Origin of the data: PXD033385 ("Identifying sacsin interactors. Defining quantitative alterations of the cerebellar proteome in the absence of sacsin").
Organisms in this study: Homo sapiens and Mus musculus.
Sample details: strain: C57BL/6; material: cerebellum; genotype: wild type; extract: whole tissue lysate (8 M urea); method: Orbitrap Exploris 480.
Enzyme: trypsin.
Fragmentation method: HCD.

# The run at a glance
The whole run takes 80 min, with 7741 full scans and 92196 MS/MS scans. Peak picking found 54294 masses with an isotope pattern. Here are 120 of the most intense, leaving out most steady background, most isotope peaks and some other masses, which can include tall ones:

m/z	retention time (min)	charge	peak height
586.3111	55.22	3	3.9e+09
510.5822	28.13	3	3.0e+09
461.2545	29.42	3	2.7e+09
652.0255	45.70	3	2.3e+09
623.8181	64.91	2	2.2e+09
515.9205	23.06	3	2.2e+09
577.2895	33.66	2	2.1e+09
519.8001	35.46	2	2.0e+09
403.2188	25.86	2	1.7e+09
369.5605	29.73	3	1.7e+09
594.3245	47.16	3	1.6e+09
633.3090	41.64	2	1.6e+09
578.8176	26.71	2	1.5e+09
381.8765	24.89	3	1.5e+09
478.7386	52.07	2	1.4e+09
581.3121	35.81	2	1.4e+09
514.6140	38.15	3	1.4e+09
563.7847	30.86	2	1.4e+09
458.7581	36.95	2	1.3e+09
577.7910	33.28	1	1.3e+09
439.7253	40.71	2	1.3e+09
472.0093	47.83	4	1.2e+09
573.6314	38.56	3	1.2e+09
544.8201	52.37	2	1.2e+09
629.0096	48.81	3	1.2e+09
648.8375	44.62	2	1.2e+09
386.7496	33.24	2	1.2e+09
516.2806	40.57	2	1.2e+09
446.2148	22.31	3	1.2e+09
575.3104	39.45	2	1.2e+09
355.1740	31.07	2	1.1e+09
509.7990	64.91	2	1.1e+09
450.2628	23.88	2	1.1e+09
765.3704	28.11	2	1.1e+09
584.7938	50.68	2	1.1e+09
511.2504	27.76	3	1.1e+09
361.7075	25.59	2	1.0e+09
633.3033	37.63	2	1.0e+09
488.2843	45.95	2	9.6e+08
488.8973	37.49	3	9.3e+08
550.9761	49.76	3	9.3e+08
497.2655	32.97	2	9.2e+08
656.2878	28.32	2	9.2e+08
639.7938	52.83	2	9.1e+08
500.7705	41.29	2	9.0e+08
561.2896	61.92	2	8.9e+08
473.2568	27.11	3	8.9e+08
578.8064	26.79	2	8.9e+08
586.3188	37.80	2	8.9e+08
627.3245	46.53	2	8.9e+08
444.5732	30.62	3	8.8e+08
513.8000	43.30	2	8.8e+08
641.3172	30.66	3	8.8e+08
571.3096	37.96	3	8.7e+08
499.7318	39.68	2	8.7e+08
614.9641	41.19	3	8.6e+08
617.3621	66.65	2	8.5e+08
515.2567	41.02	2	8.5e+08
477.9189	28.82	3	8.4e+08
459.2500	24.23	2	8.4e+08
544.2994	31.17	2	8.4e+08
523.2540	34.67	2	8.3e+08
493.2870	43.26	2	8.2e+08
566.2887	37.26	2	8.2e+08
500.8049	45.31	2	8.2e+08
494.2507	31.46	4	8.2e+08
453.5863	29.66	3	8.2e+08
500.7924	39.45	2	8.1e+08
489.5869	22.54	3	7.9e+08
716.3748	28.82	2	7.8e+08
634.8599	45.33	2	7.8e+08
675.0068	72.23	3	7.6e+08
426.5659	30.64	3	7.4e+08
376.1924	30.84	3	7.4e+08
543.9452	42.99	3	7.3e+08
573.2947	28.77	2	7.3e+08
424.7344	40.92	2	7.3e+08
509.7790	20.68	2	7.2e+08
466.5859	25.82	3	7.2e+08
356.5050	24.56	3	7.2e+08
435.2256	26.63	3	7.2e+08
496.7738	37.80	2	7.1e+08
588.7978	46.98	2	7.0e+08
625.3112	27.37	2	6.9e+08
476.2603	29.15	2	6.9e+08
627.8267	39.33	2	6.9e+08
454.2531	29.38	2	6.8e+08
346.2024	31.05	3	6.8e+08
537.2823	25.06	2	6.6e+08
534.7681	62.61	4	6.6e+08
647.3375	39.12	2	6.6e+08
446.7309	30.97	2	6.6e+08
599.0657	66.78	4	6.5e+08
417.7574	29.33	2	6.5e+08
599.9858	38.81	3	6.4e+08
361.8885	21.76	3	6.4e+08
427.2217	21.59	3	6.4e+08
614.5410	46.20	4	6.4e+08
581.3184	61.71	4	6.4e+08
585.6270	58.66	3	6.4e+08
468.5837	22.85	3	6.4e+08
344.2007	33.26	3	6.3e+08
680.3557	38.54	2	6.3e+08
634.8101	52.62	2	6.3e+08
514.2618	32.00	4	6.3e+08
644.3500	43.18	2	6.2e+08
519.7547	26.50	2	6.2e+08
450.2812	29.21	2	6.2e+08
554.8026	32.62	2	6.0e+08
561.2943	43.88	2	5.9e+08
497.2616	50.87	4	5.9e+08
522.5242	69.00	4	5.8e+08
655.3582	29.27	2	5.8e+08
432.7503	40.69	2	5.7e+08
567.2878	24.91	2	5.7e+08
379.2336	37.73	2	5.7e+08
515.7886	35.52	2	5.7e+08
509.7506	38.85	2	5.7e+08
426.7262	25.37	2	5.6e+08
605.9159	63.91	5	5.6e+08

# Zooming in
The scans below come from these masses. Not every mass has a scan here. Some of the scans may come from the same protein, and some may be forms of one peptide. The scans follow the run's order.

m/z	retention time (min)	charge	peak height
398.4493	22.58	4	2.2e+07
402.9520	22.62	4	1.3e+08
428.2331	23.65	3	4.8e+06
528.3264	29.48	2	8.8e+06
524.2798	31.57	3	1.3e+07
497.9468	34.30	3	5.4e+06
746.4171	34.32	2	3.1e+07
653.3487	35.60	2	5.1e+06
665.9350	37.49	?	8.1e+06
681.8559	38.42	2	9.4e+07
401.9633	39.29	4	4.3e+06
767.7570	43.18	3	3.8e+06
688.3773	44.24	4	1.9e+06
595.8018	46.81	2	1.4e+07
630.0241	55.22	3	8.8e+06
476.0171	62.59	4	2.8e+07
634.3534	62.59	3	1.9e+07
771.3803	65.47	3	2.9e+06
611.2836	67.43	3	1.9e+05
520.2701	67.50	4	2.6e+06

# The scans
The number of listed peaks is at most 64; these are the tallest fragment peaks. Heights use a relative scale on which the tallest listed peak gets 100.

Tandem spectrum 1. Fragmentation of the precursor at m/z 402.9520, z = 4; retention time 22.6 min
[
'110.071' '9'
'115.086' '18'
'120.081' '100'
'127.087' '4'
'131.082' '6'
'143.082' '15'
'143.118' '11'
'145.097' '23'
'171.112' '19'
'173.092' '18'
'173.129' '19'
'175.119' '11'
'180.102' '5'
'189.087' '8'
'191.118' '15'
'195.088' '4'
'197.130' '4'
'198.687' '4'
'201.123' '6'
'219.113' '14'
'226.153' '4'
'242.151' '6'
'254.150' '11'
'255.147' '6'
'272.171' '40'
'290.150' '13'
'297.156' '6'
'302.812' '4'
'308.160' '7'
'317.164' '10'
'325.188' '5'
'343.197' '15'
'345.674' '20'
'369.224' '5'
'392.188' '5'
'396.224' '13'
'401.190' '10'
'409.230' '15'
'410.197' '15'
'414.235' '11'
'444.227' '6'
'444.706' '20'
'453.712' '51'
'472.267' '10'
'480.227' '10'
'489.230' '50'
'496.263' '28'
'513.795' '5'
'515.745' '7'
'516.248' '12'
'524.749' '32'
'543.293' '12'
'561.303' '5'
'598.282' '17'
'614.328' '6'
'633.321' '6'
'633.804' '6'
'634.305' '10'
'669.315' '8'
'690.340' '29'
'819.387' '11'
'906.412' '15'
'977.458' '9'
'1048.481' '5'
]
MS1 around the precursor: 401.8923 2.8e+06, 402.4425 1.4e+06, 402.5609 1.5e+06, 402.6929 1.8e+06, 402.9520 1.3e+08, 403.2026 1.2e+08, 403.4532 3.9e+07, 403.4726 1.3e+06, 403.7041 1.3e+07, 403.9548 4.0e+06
Candidate: ATVAAFAASEGHSHPR
Posterior probability: 0.99
Ion assignments: imm H at 110.07 | internal-AA-CO at 115.09 | imm F at 120.08 | internal-AA at 143.08 | internal-VA-CO at 143.12 | a2 at 145.10 | internal-VA at 171.11 | b2 at 173.09 | internal-TV-CO at 173.13 | y1 at 175.12 | internal-AF-CO at 191.12 | internal-GH at 195.09 | internal-TV at 201.12 | internal-AF at 219.11 | internal-VAA at 242.15 | b3-H2O at 254.15 | y2-NH3 at 255.15 | y2 at 272.17 | internal-AAF at 290.15 | y8+++ at 302.81 | y5-H2O++ at 308.16 | y5++ at 317.16 | b4-H2O at 325.19 | b4 at 343.20 | y6++ at 345.67 | b5-H2O at 396.22 | y7-H2O++ at 401.19 | y3 at 409.23 | y7++ at 410.20 | b5 at 414.24 | y8-H2O++ at 444.71 | y8++ at 453.71 | y9-H2O++ at 480.23 | y9++ at 489.23 | y4 at 496.26 | y10-H2O++ at 515.75 | y10++ at 524.75 | b6-H2O at 543.29 | b6 at 561.30 | y11++ at 598.28 | b7-H2O at 614.33 | y5 at 633.32 | y12++ at 633.80 | b14++ at 669.32 | y6 at 690.34 | y7 at 819.39 | y8 at 906.41 | y9 at 977.46 | y10 at 1048.48

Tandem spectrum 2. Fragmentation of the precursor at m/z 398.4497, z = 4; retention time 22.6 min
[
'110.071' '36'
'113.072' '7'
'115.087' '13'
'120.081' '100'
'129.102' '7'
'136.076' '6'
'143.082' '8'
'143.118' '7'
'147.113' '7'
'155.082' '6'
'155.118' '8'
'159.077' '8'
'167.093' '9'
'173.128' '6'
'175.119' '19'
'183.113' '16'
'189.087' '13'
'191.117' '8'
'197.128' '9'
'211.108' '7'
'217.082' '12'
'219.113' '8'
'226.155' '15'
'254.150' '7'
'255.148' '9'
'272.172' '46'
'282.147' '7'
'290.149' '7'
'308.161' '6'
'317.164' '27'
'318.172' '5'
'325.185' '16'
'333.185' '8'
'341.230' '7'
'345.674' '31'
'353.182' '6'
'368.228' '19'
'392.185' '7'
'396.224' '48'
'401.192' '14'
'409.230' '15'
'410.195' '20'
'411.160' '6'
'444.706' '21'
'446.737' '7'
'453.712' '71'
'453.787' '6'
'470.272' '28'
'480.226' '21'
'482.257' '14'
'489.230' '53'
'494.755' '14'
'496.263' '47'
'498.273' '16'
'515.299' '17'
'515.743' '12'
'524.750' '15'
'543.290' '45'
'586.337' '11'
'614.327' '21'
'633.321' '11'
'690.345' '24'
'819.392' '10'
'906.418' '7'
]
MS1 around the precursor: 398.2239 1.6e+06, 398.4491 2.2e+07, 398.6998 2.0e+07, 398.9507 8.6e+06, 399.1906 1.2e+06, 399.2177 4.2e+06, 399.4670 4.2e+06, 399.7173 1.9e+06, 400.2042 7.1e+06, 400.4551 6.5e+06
Relative to scan 1, the neutral mass is about 18.01 Da lighter. The peaks in common include scan 1's y6, y6++, y7, y7++, y8, y8++, y9++ and y10++. Moved by the same mass: that scan's b2 to 155.08, b4 to 325.19, b5 to 396.22, b6 to 543.29.
Candidate: AT[-18.0106]VAAFAASEGHSHPR
Posterior probability: 0.85
Ion assignments: imm H at 110.07 | internal-AA-CO at 115.09 | imm F at 120.08 | internal-AA at 143.08 | b2 at 155.08 | internal-T[-18.0106]V-CO at 155.12 | internal-AS at 159.08 | y1 at 175.12 | internal-T[-18.0106]V at 183.11 | internal-SE-CO at 189.09 | internal-AF-CO at 191.12 | internal-SE at 217.08 | internal-AF at 219.11 | a3 at 226.16 | b3 at 254.15 | y2-NH3 at 255.15 | y2 at 272.17 | internal-AAF at 290.15 | y5-H2O++ at 308.16 | y5++ at 317.16 | b4 at 325.19 | y6++ at 345.67 | a5 at 368.23 | b5 at 396.22 | y7-H2O++ at 401.19 | y3 at 409.23 | y7++ at 410.20 | internal-SEGH at 411.16 | y8-H2O++ at 444.71 | y8++ at 453.71 | y9-H2O++ at 480.23 | y9++ at 489.23 | y4 at 496.26 | a6 at 515.30 | y10-H2O++ at 515.74 | y10++ at 524.75 | b6 at 543.29 | a7 at 586.34 | b7 at 614.33 | y5 at 633.32 | y6 at 690.35 | y7 at 819.39 | y8 at 906.42

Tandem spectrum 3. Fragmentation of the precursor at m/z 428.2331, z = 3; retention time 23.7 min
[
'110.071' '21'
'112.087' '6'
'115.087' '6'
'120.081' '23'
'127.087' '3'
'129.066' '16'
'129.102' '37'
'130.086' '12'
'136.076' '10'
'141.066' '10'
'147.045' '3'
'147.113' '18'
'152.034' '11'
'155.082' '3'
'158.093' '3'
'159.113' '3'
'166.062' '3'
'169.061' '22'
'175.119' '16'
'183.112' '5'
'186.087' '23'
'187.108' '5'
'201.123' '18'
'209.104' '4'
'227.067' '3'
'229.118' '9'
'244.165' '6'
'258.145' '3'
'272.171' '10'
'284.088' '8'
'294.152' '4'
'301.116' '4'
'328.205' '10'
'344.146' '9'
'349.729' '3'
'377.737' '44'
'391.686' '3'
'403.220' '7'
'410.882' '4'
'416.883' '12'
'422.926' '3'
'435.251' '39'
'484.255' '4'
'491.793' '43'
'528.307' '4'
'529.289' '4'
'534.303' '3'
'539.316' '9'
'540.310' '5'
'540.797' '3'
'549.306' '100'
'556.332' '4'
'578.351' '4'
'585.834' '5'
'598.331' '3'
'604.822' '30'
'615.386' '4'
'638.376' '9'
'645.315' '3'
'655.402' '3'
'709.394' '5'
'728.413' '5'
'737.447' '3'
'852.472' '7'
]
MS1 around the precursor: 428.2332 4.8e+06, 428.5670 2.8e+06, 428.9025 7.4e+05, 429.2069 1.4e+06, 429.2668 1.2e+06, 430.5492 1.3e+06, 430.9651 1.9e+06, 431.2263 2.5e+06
Candidate: GQDLDVVQRPR
Posterior probability: 0.99
Ion assignments: imm R-NH3 at 112.09 | a2 at 158.09 | b2-NH3 at 169.06 | y1 at 175.12 | b2 at 186.09 | internal-DL-CO at 201.12 | internal-DL at 229.12 | y2 at 272.17 | b3-NH3 at 284.09 | b3 at 301.12 | y5++ at 328.21 | internal-DLD at 344.15 | y6++ at 377.74 | y7++ at 435.25 | y8++ at 491.79 | y9-NH3++ at 540.80 | y9++ at 549.31 | y4 at 556.33 | y10-NH3++ at 604.82 | y5-NH3 at 638.38 | y5 at 655.40 | y6-NH3 at 737.45 | y7-NH3 at 852.47

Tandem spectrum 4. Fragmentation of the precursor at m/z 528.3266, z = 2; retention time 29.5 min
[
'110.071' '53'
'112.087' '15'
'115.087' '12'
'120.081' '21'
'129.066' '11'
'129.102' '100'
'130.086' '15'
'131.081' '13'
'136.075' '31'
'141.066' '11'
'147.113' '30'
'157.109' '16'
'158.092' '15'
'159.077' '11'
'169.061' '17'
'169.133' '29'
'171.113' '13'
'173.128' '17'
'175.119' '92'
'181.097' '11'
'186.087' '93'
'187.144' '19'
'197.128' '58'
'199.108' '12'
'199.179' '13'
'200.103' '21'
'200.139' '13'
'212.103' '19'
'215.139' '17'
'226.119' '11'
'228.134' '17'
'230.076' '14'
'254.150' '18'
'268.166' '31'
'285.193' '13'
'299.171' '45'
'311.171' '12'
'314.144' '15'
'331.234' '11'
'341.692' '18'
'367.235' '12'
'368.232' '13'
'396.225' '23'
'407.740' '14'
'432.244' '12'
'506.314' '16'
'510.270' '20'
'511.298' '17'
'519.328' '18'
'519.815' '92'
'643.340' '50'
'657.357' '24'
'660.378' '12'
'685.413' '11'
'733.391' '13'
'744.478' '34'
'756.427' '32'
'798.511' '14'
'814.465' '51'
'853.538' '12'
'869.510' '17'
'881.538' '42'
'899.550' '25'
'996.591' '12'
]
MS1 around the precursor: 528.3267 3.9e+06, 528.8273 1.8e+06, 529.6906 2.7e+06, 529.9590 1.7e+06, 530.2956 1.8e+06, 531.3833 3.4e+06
Candidate: RTIFLLHR
Posterior probability: 0.99
Ion assignments: imm H at 110.07 | imm R-NH3 at 112.09 | imm F at 120.08 | y1-H2O at 157.11 | y1-NH3 at 158.09 | y1 at 175.12 | p-H2O++ at 519.33 | p-NH3++ at 519.82 | y5 at 685.41 | b6 at 744.48 | y6 at 798.51 | a7 at 853.54 | b7 at 881.54 | y7 at 899.55

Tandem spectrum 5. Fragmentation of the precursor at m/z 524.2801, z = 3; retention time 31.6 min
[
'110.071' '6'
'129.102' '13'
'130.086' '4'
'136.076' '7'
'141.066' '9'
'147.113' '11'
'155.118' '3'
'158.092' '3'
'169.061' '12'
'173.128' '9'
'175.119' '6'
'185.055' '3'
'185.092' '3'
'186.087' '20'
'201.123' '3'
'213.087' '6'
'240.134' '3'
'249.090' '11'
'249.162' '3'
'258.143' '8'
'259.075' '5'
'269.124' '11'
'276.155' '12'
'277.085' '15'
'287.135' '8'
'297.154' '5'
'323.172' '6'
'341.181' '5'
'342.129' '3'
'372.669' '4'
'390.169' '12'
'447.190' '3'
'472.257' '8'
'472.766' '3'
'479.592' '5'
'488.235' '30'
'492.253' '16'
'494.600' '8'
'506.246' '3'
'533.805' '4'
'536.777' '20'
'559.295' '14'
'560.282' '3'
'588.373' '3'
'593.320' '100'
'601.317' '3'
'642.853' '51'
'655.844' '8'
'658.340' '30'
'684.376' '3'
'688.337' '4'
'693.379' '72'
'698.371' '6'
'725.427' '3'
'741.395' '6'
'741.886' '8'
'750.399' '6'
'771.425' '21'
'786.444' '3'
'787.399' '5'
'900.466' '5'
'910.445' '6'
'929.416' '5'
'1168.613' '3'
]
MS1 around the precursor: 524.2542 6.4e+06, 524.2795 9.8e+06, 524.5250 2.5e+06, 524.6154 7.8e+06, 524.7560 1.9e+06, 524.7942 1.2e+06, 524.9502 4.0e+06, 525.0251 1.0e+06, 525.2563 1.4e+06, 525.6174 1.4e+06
Candidate: ANTVLERVEGAQQR
Posterior probability: 0.99
Ion assignments: a2 at 158.09 | b2-NH3 at 169.06 | internal-TV-CO at 173.13 | y1 at 175.12 | b2 at 186.09 | internal-TV at 201.12 | b3-H2O at 269.12 | b3 at 287.14 | y8++ at 472.26 | y9++ at 536.78 | y5 at 559.30 | y10++ at 593.32 | y11++ at 642.85 | y12-H2O++ at 684.38 | y6 at 688.34 | y12++ at 693.38 | y13-H2O++ at 741.40 | y13-NH3++ at 741.89 | y13++ at 750.40 | y7 at 787.40 | y10-NH3 at 1168.61

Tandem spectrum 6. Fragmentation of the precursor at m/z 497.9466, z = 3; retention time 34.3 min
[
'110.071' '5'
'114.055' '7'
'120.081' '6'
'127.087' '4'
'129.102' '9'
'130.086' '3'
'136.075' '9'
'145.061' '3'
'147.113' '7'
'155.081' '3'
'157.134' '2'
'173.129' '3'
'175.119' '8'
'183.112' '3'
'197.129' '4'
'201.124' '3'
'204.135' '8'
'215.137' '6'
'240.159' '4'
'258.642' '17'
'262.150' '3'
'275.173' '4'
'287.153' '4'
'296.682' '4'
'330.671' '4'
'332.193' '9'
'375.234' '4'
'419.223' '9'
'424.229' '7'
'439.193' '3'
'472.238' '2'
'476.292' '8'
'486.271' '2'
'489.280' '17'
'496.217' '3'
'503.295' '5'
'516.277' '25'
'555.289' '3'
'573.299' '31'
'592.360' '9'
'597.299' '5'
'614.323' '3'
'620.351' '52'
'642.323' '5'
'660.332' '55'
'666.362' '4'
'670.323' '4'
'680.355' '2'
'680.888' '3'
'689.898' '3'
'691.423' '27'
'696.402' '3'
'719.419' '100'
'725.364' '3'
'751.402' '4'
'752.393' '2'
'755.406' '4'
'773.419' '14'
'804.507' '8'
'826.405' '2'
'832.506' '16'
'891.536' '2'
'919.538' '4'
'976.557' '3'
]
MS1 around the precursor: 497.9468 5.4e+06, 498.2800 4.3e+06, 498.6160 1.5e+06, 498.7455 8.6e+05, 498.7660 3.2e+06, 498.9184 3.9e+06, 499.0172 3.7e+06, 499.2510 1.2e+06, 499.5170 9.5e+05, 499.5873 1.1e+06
Candidate: [+42.0106]-AGPRPVVLSGPSGAGK
Posterior probability: 0.99
Ion assignments: b1 at 114.06 | internal-GP-CO at 127.09 | y1-H2O at 129.10 | y1-NH3 at 130.09 | internal-SG at 145.06 | y1 at 147.11 | internal-GP at 155.08 | internal-LS-CO at 173.13 | internal-LS-H2O at 183.11 | internal-PV at 197.13 | internal-LS at 201.12 | y2 at 204.14 | y6++ at 258.64 | y3 at 275.17 | y7++ at 287.15 | y8++ at 330.67 | y4 at 332.19 | y5 at 419.22 | b4 at 424.23 | y6 at 516.28 | y7-H2O at 555.29 | y7 at 573.30 | a6 at 592.36 | b6 at 620.35 | y8-H2O at 642.32 | y8 at 660.33 | y15-H2O++ at 680.89 | y15++ at 689.90 | a7 at 691.42 | b7 at 719.42 | y9-H2O at 755.41 | y9 at 773.42 | a8 at 804.51 | b8 at 832.51 | a9 at 891.54 | b9 at 919.54 | b10 at 976.56

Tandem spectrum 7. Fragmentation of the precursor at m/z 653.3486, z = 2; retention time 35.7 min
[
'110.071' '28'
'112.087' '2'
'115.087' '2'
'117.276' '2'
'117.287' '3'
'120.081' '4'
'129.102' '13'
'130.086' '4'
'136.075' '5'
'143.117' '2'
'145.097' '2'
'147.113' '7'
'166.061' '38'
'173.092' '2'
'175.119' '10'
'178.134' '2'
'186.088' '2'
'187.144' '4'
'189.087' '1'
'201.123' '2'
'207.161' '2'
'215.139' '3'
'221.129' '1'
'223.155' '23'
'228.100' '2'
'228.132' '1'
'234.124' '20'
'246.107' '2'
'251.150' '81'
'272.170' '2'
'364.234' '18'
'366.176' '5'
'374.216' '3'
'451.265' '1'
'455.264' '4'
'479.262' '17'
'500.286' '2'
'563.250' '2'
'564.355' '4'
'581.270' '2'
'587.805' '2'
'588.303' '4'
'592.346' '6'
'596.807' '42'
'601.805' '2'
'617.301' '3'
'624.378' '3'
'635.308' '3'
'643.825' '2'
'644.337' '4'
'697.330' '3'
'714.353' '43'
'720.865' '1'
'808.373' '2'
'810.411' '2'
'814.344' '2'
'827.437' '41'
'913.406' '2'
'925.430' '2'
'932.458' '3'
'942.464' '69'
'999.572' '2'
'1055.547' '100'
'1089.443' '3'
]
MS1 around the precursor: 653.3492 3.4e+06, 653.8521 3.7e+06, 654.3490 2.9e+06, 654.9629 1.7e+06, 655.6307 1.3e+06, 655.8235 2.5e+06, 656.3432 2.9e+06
Candidate: IHIDLPNEQAR
Posterior probability: 0.99
Ion assignments: imm H at 110.07 | imm R-NH3 at 112.09 | y1 at 175.12 | a2 at 223.16 | b2 at 251.15 | b3 at 364.23 | internal-HID at 366.18 | y3 at 374.22 | a4 at 451.27 | b4 at 479.26 | a5 at 564.36 | y10-H2O++ at 587.81 | b5 at 592.35 | y10++ at 596.81 | y5 at 617.30 | y6-NH3 at 697.33 | y6 at 714.35 | y7-NH3 at 810.41 | y7 at 827.44 | y8-NH3 at 925.43 | y8 at 942.46 | y9 at 1055.55

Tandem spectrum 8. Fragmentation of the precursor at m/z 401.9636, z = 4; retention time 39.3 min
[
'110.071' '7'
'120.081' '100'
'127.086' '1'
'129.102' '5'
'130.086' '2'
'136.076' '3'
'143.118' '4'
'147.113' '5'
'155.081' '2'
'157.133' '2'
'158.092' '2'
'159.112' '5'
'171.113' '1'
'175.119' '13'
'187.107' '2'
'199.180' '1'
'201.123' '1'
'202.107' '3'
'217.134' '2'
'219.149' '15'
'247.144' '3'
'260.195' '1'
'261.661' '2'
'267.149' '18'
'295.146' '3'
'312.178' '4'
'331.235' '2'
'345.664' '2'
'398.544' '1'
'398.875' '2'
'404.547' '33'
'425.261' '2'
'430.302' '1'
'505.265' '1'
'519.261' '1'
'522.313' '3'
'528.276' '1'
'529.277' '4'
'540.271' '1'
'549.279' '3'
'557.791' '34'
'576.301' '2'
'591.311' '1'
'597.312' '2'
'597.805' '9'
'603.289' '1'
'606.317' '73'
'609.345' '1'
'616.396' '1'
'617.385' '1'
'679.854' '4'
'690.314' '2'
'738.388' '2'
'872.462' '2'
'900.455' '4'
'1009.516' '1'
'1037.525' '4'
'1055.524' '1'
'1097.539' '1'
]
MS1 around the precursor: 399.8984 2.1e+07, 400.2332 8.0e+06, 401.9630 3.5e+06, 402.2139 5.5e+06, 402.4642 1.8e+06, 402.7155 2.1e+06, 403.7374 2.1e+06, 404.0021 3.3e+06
Candidate: VFFPGYRESPLHR
Posterior probability: 0.99
Ion assignments: imm H at 110.07 | imm F at 120.08 | internal-PG-CO at 127.09 | imm Y at 136.08 | internal-PG at 155.08 | y1-NH3 at 158.09 | y1 at 175.12 | a2 at 219.15 | b2 at 247.14 | y4++ at 261.66 | y2 at 312.18 | y10+++ at 404.55 | y3 at 425.26 | y4 at 522.31 | y8++ at 529.28 | y9-NH3++ at 549.28 | y9++ at 557.79 | y10-H2O++ at 597.31 | y10-NH3++ at 597.81 | internal-PGYRE at 603.29 | y10++ at 606.32 | y5 at 609.35 | y11++ at 679.85 | y6 at 738.39 | y9-NH3 at 1097.54

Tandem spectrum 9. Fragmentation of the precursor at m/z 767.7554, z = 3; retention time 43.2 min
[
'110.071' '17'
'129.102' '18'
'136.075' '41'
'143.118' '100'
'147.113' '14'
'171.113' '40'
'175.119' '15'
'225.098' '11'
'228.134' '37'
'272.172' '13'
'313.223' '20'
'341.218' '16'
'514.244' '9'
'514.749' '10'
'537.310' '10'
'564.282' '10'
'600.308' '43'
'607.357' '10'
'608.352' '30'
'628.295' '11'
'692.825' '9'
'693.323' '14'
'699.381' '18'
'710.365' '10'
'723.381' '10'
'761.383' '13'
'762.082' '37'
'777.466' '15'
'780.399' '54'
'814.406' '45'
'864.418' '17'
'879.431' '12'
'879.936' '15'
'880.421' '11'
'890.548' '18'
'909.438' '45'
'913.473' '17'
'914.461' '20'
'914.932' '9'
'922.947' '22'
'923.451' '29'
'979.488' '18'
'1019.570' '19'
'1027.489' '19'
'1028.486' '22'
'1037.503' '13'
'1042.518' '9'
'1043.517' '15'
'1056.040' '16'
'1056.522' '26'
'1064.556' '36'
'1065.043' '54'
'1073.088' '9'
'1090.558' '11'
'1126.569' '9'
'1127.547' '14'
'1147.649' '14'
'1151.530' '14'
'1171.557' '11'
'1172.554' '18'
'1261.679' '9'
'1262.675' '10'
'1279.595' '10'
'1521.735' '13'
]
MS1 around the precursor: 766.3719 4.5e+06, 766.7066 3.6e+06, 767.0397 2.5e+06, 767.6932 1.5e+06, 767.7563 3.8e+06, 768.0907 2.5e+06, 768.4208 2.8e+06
Candidate: RFLRKPNVAEAGEQFAQLAR
Posterior probability: 0.60
Ion assignments: y1 at 175.12 | p-NH3+++ at 762.08 | b18-H2O++ at 1019.57 | y19-NH3++ at 1064.56 | y19++ at 1073.09 | y10 at 1090.56
Further peaks fit a co-eluting peptide: AVGLISHVLEQNQEGDAAYRK (3+), giving y1 at 147.11 | b2 at 171.11 | b3 at 228.13 | b4 at 341.22 | y5 at 608.35 | y6 at 723.38 | b8 at 777.47 | y7 at 780.40 | b9 at 890.55 | y8 at 909.44 | y9 at 1037.50 | b11 at 1147.65 | y11 at 1279.60 | y13 at 1521.74

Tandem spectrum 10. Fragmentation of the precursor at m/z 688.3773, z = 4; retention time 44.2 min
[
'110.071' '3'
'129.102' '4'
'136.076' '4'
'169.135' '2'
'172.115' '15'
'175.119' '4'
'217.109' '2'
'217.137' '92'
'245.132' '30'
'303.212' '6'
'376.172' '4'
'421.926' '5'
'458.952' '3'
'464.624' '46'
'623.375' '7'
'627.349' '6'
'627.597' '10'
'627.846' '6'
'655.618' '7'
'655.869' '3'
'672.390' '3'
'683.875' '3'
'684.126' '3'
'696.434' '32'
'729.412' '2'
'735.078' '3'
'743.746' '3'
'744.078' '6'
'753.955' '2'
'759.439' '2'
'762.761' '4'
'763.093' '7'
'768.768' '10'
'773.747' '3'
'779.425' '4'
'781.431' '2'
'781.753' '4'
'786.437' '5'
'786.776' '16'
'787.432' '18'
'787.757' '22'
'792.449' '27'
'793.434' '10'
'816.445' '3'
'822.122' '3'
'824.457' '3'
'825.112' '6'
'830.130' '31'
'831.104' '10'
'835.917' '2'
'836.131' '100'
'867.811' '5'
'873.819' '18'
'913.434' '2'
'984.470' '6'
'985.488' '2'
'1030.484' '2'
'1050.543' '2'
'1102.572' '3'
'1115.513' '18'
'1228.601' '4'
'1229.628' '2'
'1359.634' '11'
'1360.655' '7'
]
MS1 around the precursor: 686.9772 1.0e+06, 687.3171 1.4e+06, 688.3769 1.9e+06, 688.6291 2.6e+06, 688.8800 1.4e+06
Candidate: MIMATNRPDTLDPALLRPGRLDRK
Posterior probability: 0.90
Ion assignments: y1-H2O at 129.10 | a2 at 217.14 | b2 at 245.13 | y2 at 303.21 | b3 at 376.17 | y12+++ at 464.62 | y22++++ at 627.35 | y22++++ iso1 at 627.60 | y22++++ iso2 at 627.85 | y23++++ at 655.62 | y23++++ iso1 at 655.87 | p-H2O++++ at 683.88 | p-NH3++++ at 684.13 | y12++ at 696.43 | y19+++ at 735.08 | y13++ at 753.96 | y20+++ at 768.77 | y21+++ at 792.45 | y7-NH3 at 824.46 | y22+++ at 836.13 | y23+++ at 873.82 | b9 at 1030.48 | b12 at 1359.63

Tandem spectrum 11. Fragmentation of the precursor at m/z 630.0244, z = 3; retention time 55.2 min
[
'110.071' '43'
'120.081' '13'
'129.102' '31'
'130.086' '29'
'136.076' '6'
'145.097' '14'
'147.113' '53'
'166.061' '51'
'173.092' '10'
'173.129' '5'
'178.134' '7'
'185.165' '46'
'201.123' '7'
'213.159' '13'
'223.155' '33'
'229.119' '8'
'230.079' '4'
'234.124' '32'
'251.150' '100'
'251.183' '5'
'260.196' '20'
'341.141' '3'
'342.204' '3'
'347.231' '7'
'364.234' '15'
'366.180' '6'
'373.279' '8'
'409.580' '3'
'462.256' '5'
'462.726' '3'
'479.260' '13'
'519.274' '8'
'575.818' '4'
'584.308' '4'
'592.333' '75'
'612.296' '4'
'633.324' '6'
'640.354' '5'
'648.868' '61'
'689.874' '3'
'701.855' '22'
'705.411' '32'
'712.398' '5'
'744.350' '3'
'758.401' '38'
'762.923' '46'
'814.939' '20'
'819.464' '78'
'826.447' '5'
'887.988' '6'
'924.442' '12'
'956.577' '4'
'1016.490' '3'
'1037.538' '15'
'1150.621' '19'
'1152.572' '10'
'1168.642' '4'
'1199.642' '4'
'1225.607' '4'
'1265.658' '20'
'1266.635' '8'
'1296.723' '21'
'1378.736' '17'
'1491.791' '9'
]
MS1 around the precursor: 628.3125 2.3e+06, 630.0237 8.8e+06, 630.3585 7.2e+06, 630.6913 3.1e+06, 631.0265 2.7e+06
Relative to scan 7, this peptide measures about 582.37 Da heavier. The peaks in common include scan 7's b2, b3 and b4. Shifted by that mass, divided by the ion's charge: scan 7's y3 to 956.58 (y8 here), y6 to 1296.72 (y11 here), y10++ to 887.99 (y15++ here).
Candidate: IHIDLPNEQARLDILK
Posterior probability: 0.99
Ion assignments: imm H at 110.07 | y1-H2O at 129.10 | y1-NH3 at 130.09 | y1 at 147.11 | internal-ID-CO at 201.12 | a2 at 223.16 | internal-ID at 229.12 | b2 at 251.15 | y2 at 260.20 | internal-IDL at 342.20 | b3 at 364.23 | internal-HID at 366.18 | y3 at 373.28 | b4 at 479.26 | y15+++ at 592.33 | y11-NH3++ at 640.35 | y11++ at 648.87 | y12++ at 705.41 | b13++ at 758.40 | y13++ at 762.92 | b14++ at 814.94 | y14++ at 819.46 | y15++ at 887.99 | y8 at 956.58 | y11 at 1296.72

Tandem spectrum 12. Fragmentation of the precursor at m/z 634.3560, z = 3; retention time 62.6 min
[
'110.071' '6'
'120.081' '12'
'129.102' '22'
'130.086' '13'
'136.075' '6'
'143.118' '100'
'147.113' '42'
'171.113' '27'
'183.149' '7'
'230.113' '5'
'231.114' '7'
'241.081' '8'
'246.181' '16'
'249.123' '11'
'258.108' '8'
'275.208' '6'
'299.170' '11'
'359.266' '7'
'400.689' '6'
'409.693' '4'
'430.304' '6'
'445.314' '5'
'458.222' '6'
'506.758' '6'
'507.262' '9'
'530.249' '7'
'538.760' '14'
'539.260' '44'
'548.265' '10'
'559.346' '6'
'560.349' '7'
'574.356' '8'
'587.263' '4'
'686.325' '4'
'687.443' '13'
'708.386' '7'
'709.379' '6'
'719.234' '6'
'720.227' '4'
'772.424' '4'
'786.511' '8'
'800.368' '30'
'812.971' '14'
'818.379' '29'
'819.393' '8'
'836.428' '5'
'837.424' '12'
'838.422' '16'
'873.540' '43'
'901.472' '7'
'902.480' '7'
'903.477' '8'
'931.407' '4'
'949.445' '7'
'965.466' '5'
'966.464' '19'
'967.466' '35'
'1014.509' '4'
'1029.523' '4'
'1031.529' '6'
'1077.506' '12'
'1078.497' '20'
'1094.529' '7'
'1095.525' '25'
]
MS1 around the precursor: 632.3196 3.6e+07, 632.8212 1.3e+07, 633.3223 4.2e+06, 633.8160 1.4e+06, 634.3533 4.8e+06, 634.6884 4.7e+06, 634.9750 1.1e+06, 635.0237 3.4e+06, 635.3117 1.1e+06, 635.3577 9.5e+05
Candidate: EFGDRVNPLSVLEAVKK
Posterior probability: 0.99
Ion assignments: imm F at 120.08 | y1-H2O at 129.10 | y1-NH3 at 130.09 | y1 at 147.11 | a2 at 249.12 | y2 at 275.21 | b7-H2O++ at 400.69 | b7++ at 409.69 | y4 at 445.31 | b8++ at 458.22 | y5 at 574.36 | b5-H2O at 587.26 | b6-H2O at 686.33 | y6 at 687.44 | y7 at 786.51 | b7-H2O at 800.37 | y15++ at 812.97 | b7 at 818.38 | y8 at 873.54

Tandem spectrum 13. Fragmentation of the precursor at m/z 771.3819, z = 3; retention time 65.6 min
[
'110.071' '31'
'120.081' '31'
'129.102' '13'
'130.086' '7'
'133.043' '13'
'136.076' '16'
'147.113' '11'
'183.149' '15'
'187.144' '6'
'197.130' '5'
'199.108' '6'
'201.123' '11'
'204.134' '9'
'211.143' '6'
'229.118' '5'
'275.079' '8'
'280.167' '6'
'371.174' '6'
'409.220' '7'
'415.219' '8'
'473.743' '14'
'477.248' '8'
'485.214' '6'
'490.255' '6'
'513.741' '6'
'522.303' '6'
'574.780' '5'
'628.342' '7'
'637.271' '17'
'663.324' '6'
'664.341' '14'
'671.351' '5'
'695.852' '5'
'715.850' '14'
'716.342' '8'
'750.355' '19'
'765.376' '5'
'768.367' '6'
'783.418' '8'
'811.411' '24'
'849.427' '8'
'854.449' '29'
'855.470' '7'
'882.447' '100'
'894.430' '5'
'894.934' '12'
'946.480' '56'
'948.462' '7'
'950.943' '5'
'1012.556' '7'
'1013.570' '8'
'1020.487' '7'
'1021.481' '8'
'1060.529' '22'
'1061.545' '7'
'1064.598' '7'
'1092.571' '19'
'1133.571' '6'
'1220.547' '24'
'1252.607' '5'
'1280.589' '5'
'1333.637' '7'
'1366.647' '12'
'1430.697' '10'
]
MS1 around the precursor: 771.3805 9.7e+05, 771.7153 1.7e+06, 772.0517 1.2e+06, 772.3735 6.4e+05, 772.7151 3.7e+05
Candidate: YRSVSAFAPIC[+57.0215]NPVLC[+57.0215]SWGK
Posterior probability: 0.99
Ion assignments: imm F at 120.08 | y1-H2O at 129.10 | y1-NH3 at 130.09 | imm C(cam) at 133.04 | imm Y at 136.08 | y1 at 147.11 | internal-PI-CO at 183.15 | internal-PV at 197.13 | y2 at 204.13 | internal-PI at 211.14 | internal-C[+57.0215]N at 275.08 | internal-PIC[+57.0215] at 371.17 | y8++ at 473.74 | y4 at 477.25 | internal-PIC[+57.0215]N at 485.21 | b9++ at 490.26 | y5 at 637.27 | b6 at 664.34 | y12++ at 715.85 | y6 at 750.36 | p-H2O+++ at 765.38 | a7 at 783.42 | b7 at 811.41 | y7 at 849.43 | a8 at 854.45 | b8 at 882.45 | y16-H2O++ at 894.93 | y8 at 946.48 | y9 at 1060.53 | b10 at 1092.57 | y10 at 1220.55 | b11 at 1252.61 | y11 at 1333.64 | b12 at 1366.65 | y12 at 1430.70

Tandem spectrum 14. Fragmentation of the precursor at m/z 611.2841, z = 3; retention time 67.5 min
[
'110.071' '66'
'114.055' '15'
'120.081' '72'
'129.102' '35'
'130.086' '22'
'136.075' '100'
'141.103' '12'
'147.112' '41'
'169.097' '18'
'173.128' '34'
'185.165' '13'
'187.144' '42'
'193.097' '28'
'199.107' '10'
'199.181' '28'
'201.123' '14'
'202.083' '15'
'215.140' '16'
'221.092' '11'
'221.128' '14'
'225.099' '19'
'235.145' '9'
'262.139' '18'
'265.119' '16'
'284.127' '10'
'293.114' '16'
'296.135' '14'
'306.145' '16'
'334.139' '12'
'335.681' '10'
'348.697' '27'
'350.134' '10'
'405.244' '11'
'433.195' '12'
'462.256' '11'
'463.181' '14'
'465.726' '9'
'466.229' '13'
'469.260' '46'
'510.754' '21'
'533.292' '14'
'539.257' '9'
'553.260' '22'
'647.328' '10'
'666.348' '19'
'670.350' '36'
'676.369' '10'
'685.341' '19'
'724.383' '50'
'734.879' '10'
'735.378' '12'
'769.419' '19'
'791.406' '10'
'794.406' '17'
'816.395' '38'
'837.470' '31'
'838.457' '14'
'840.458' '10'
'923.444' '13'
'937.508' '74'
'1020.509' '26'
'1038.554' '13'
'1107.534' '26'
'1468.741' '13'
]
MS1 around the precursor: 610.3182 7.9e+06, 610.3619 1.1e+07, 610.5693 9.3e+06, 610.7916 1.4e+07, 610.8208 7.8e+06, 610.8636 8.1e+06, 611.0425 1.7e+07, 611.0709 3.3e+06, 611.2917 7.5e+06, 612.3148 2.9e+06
Candidate: [+42.0106]-AGYEYVSPEQLSGFDK
Posterior probability: 0.99
Ion assignments: b1 at 114.06 | imm F at 120.08 | y1-H2O at 129.10 | y1-NH3 at 130.09 | imm Y at 136.08 | y1 at 147.11 | y2 at 262.14 | a3 at 306.15 | b3 at 334.14 | internal-GYE at 350.13 | b4 at 463.18 | y4 at 466.23 | y9++ at 510.75 | y5 at 553.26 | y6 at 666.35 | y12++ at 685.34 | y7 at 794.41 | y8 at 923.44 | y9 at 1020.51 | y10 at 1107.53
Further peaks fit a co-eluting peptide: LLSHC[+57.0215]LLVTLASHHPADFTPAVHASLDK (5+), giving y4 at 462.26 | y5 at 533.29 | y6 at 670.35 | b6 at 724.38 | y7 at 769.42 | b7 at 837.47 | y8 at 840.46 | y9 at 937.51 | y10 at 1038.55 | y14 at 1468.74

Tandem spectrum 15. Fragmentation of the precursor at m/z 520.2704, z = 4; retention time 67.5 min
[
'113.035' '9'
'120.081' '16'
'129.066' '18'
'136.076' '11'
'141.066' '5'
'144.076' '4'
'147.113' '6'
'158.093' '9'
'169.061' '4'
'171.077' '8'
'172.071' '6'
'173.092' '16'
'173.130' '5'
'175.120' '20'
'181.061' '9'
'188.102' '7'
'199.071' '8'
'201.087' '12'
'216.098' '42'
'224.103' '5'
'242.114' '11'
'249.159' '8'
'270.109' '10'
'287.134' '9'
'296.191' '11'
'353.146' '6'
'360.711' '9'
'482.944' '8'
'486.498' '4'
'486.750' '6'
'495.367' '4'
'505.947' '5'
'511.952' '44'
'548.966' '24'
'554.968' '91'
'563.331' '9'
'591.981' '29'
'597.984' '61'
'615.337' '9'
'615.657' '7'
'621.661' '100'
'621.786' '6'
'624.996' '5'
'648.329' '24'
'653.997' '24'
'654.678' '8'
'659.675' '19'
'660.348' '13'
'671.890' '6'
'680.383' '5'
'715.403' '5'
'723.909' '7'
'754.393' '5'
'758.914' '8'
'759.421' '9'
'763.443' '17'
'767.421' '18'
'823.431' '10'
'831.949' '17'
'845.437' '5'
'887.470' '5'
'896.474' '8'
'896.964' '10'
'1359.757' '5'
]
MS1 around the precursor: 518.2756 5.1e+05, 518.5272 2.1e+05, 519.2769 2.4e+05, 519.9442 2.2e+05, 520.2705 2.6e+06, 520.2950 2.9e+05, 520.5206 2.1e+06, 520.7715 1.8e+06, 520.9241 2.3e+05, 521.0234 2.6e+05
Candidate: TNAEESSLQRLEELFRR
Posterior probability: 0.99
Ion assignments: imm F at 120.08 | y1-NH3 at 158.09 | internal-AE-CO at 173.09 | y1 at 175.12 | a2 at 188.10 | b2-NH3 at 199.07 | internal-AE at 201.09 | b2 at 216.10 | b3-NH3 at 270.11 | b3 at 287.13 | y4++ at 296.19 | y5++ at 360.71 | y11+++ at 482.94 | y12+++ at 511.95 | y13+++ at 554.97 | y14+++ at 597.98 | y9-NH3++ at 615.34 | y15+++ at 621.66 | y16+++ at 659.68 | y10-NH3++ at 671.89 | y11-NH3++ at 715.40 | y11++ at 723.91 | y12-NH3++ at 758.91 | y12-NH3++ iso1 at 759.42 | y12++ at 767.42 | y13-NH3++ at 823.43 | y13++ at 831.95 | y14-H2O++ at 887.47 | y14++ at 896.47

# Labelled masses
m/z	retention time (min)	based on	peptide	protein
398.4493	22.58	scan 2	AT[-18.0106]VAAFAASEGHSHPR	Lin7a (or a close relative)
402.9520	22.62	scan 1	ATVAAFAASEGHSHPR	Lin7a (or a close relative)
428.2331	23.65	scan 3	GQDLDVVQRPR	Plxnb1
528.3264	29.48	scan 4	RTIFLLHR	Tsnax
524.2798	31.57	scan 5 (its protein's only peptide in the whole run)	ANTVLERVEGAQQR	Tmem9 (rests on one peptide)
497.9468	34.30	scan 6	[+42.0106]-AGPRPVVLSGPSGAGK	Guk1
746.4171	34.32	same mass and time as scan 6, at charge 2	[+42.0106]-AGPRPVVLSGPSGAGK	Guk1
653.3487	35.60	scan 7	IHIDLPNEQAR	Psmc6
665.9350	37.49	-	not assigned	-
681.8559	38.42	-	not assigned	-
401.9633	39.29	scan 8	VFFPGYRESPLHR	Plxnb1
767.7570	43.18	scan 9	RFLRKPNVAEAGEQFAQLAR (uncertain)	F8a1, if the peptide is right
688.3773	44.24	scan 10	MIMATNRPDTLDPALLRPGRLDRK	Psmc6
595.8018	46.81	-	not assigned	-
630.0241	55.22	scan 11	IHIDLPNEQARLDILK	Psmc6
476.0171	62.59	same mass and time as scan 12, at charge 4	EFGDRVNPLSVLEAVKK	Prxl2a
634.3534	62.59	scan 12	EFGDRVNPLSVLEAVKK	Prxl2a
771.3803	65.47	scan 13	YRSVSAFAPIC[+57.0215]NPVLC[+57.0215]SWGK	Esd
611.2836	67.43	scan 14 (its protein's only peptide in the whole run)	[+42.0106]-AGYEYVSPEQLSGFDK	Selenoi (rests on one peptide)
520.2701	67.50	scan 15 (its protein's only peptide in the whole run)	TNAEESSLQRLEELFRR	Dcun1d3 (rests on one peptide)

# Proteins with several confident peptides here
- Scans 3 and 8: 2 peptides of Plexin-B1 (Plxnb1, Q8CJH3). These scans cover residues 1272-1282 and 1559-1571 of its 2119 residues.
- Scans 7, 10 and 11: 3 peptides of 26S proteasome regulatory subunit 10B (Psmc6, P62334). These scans cover residues 275-314 of its 389 residues.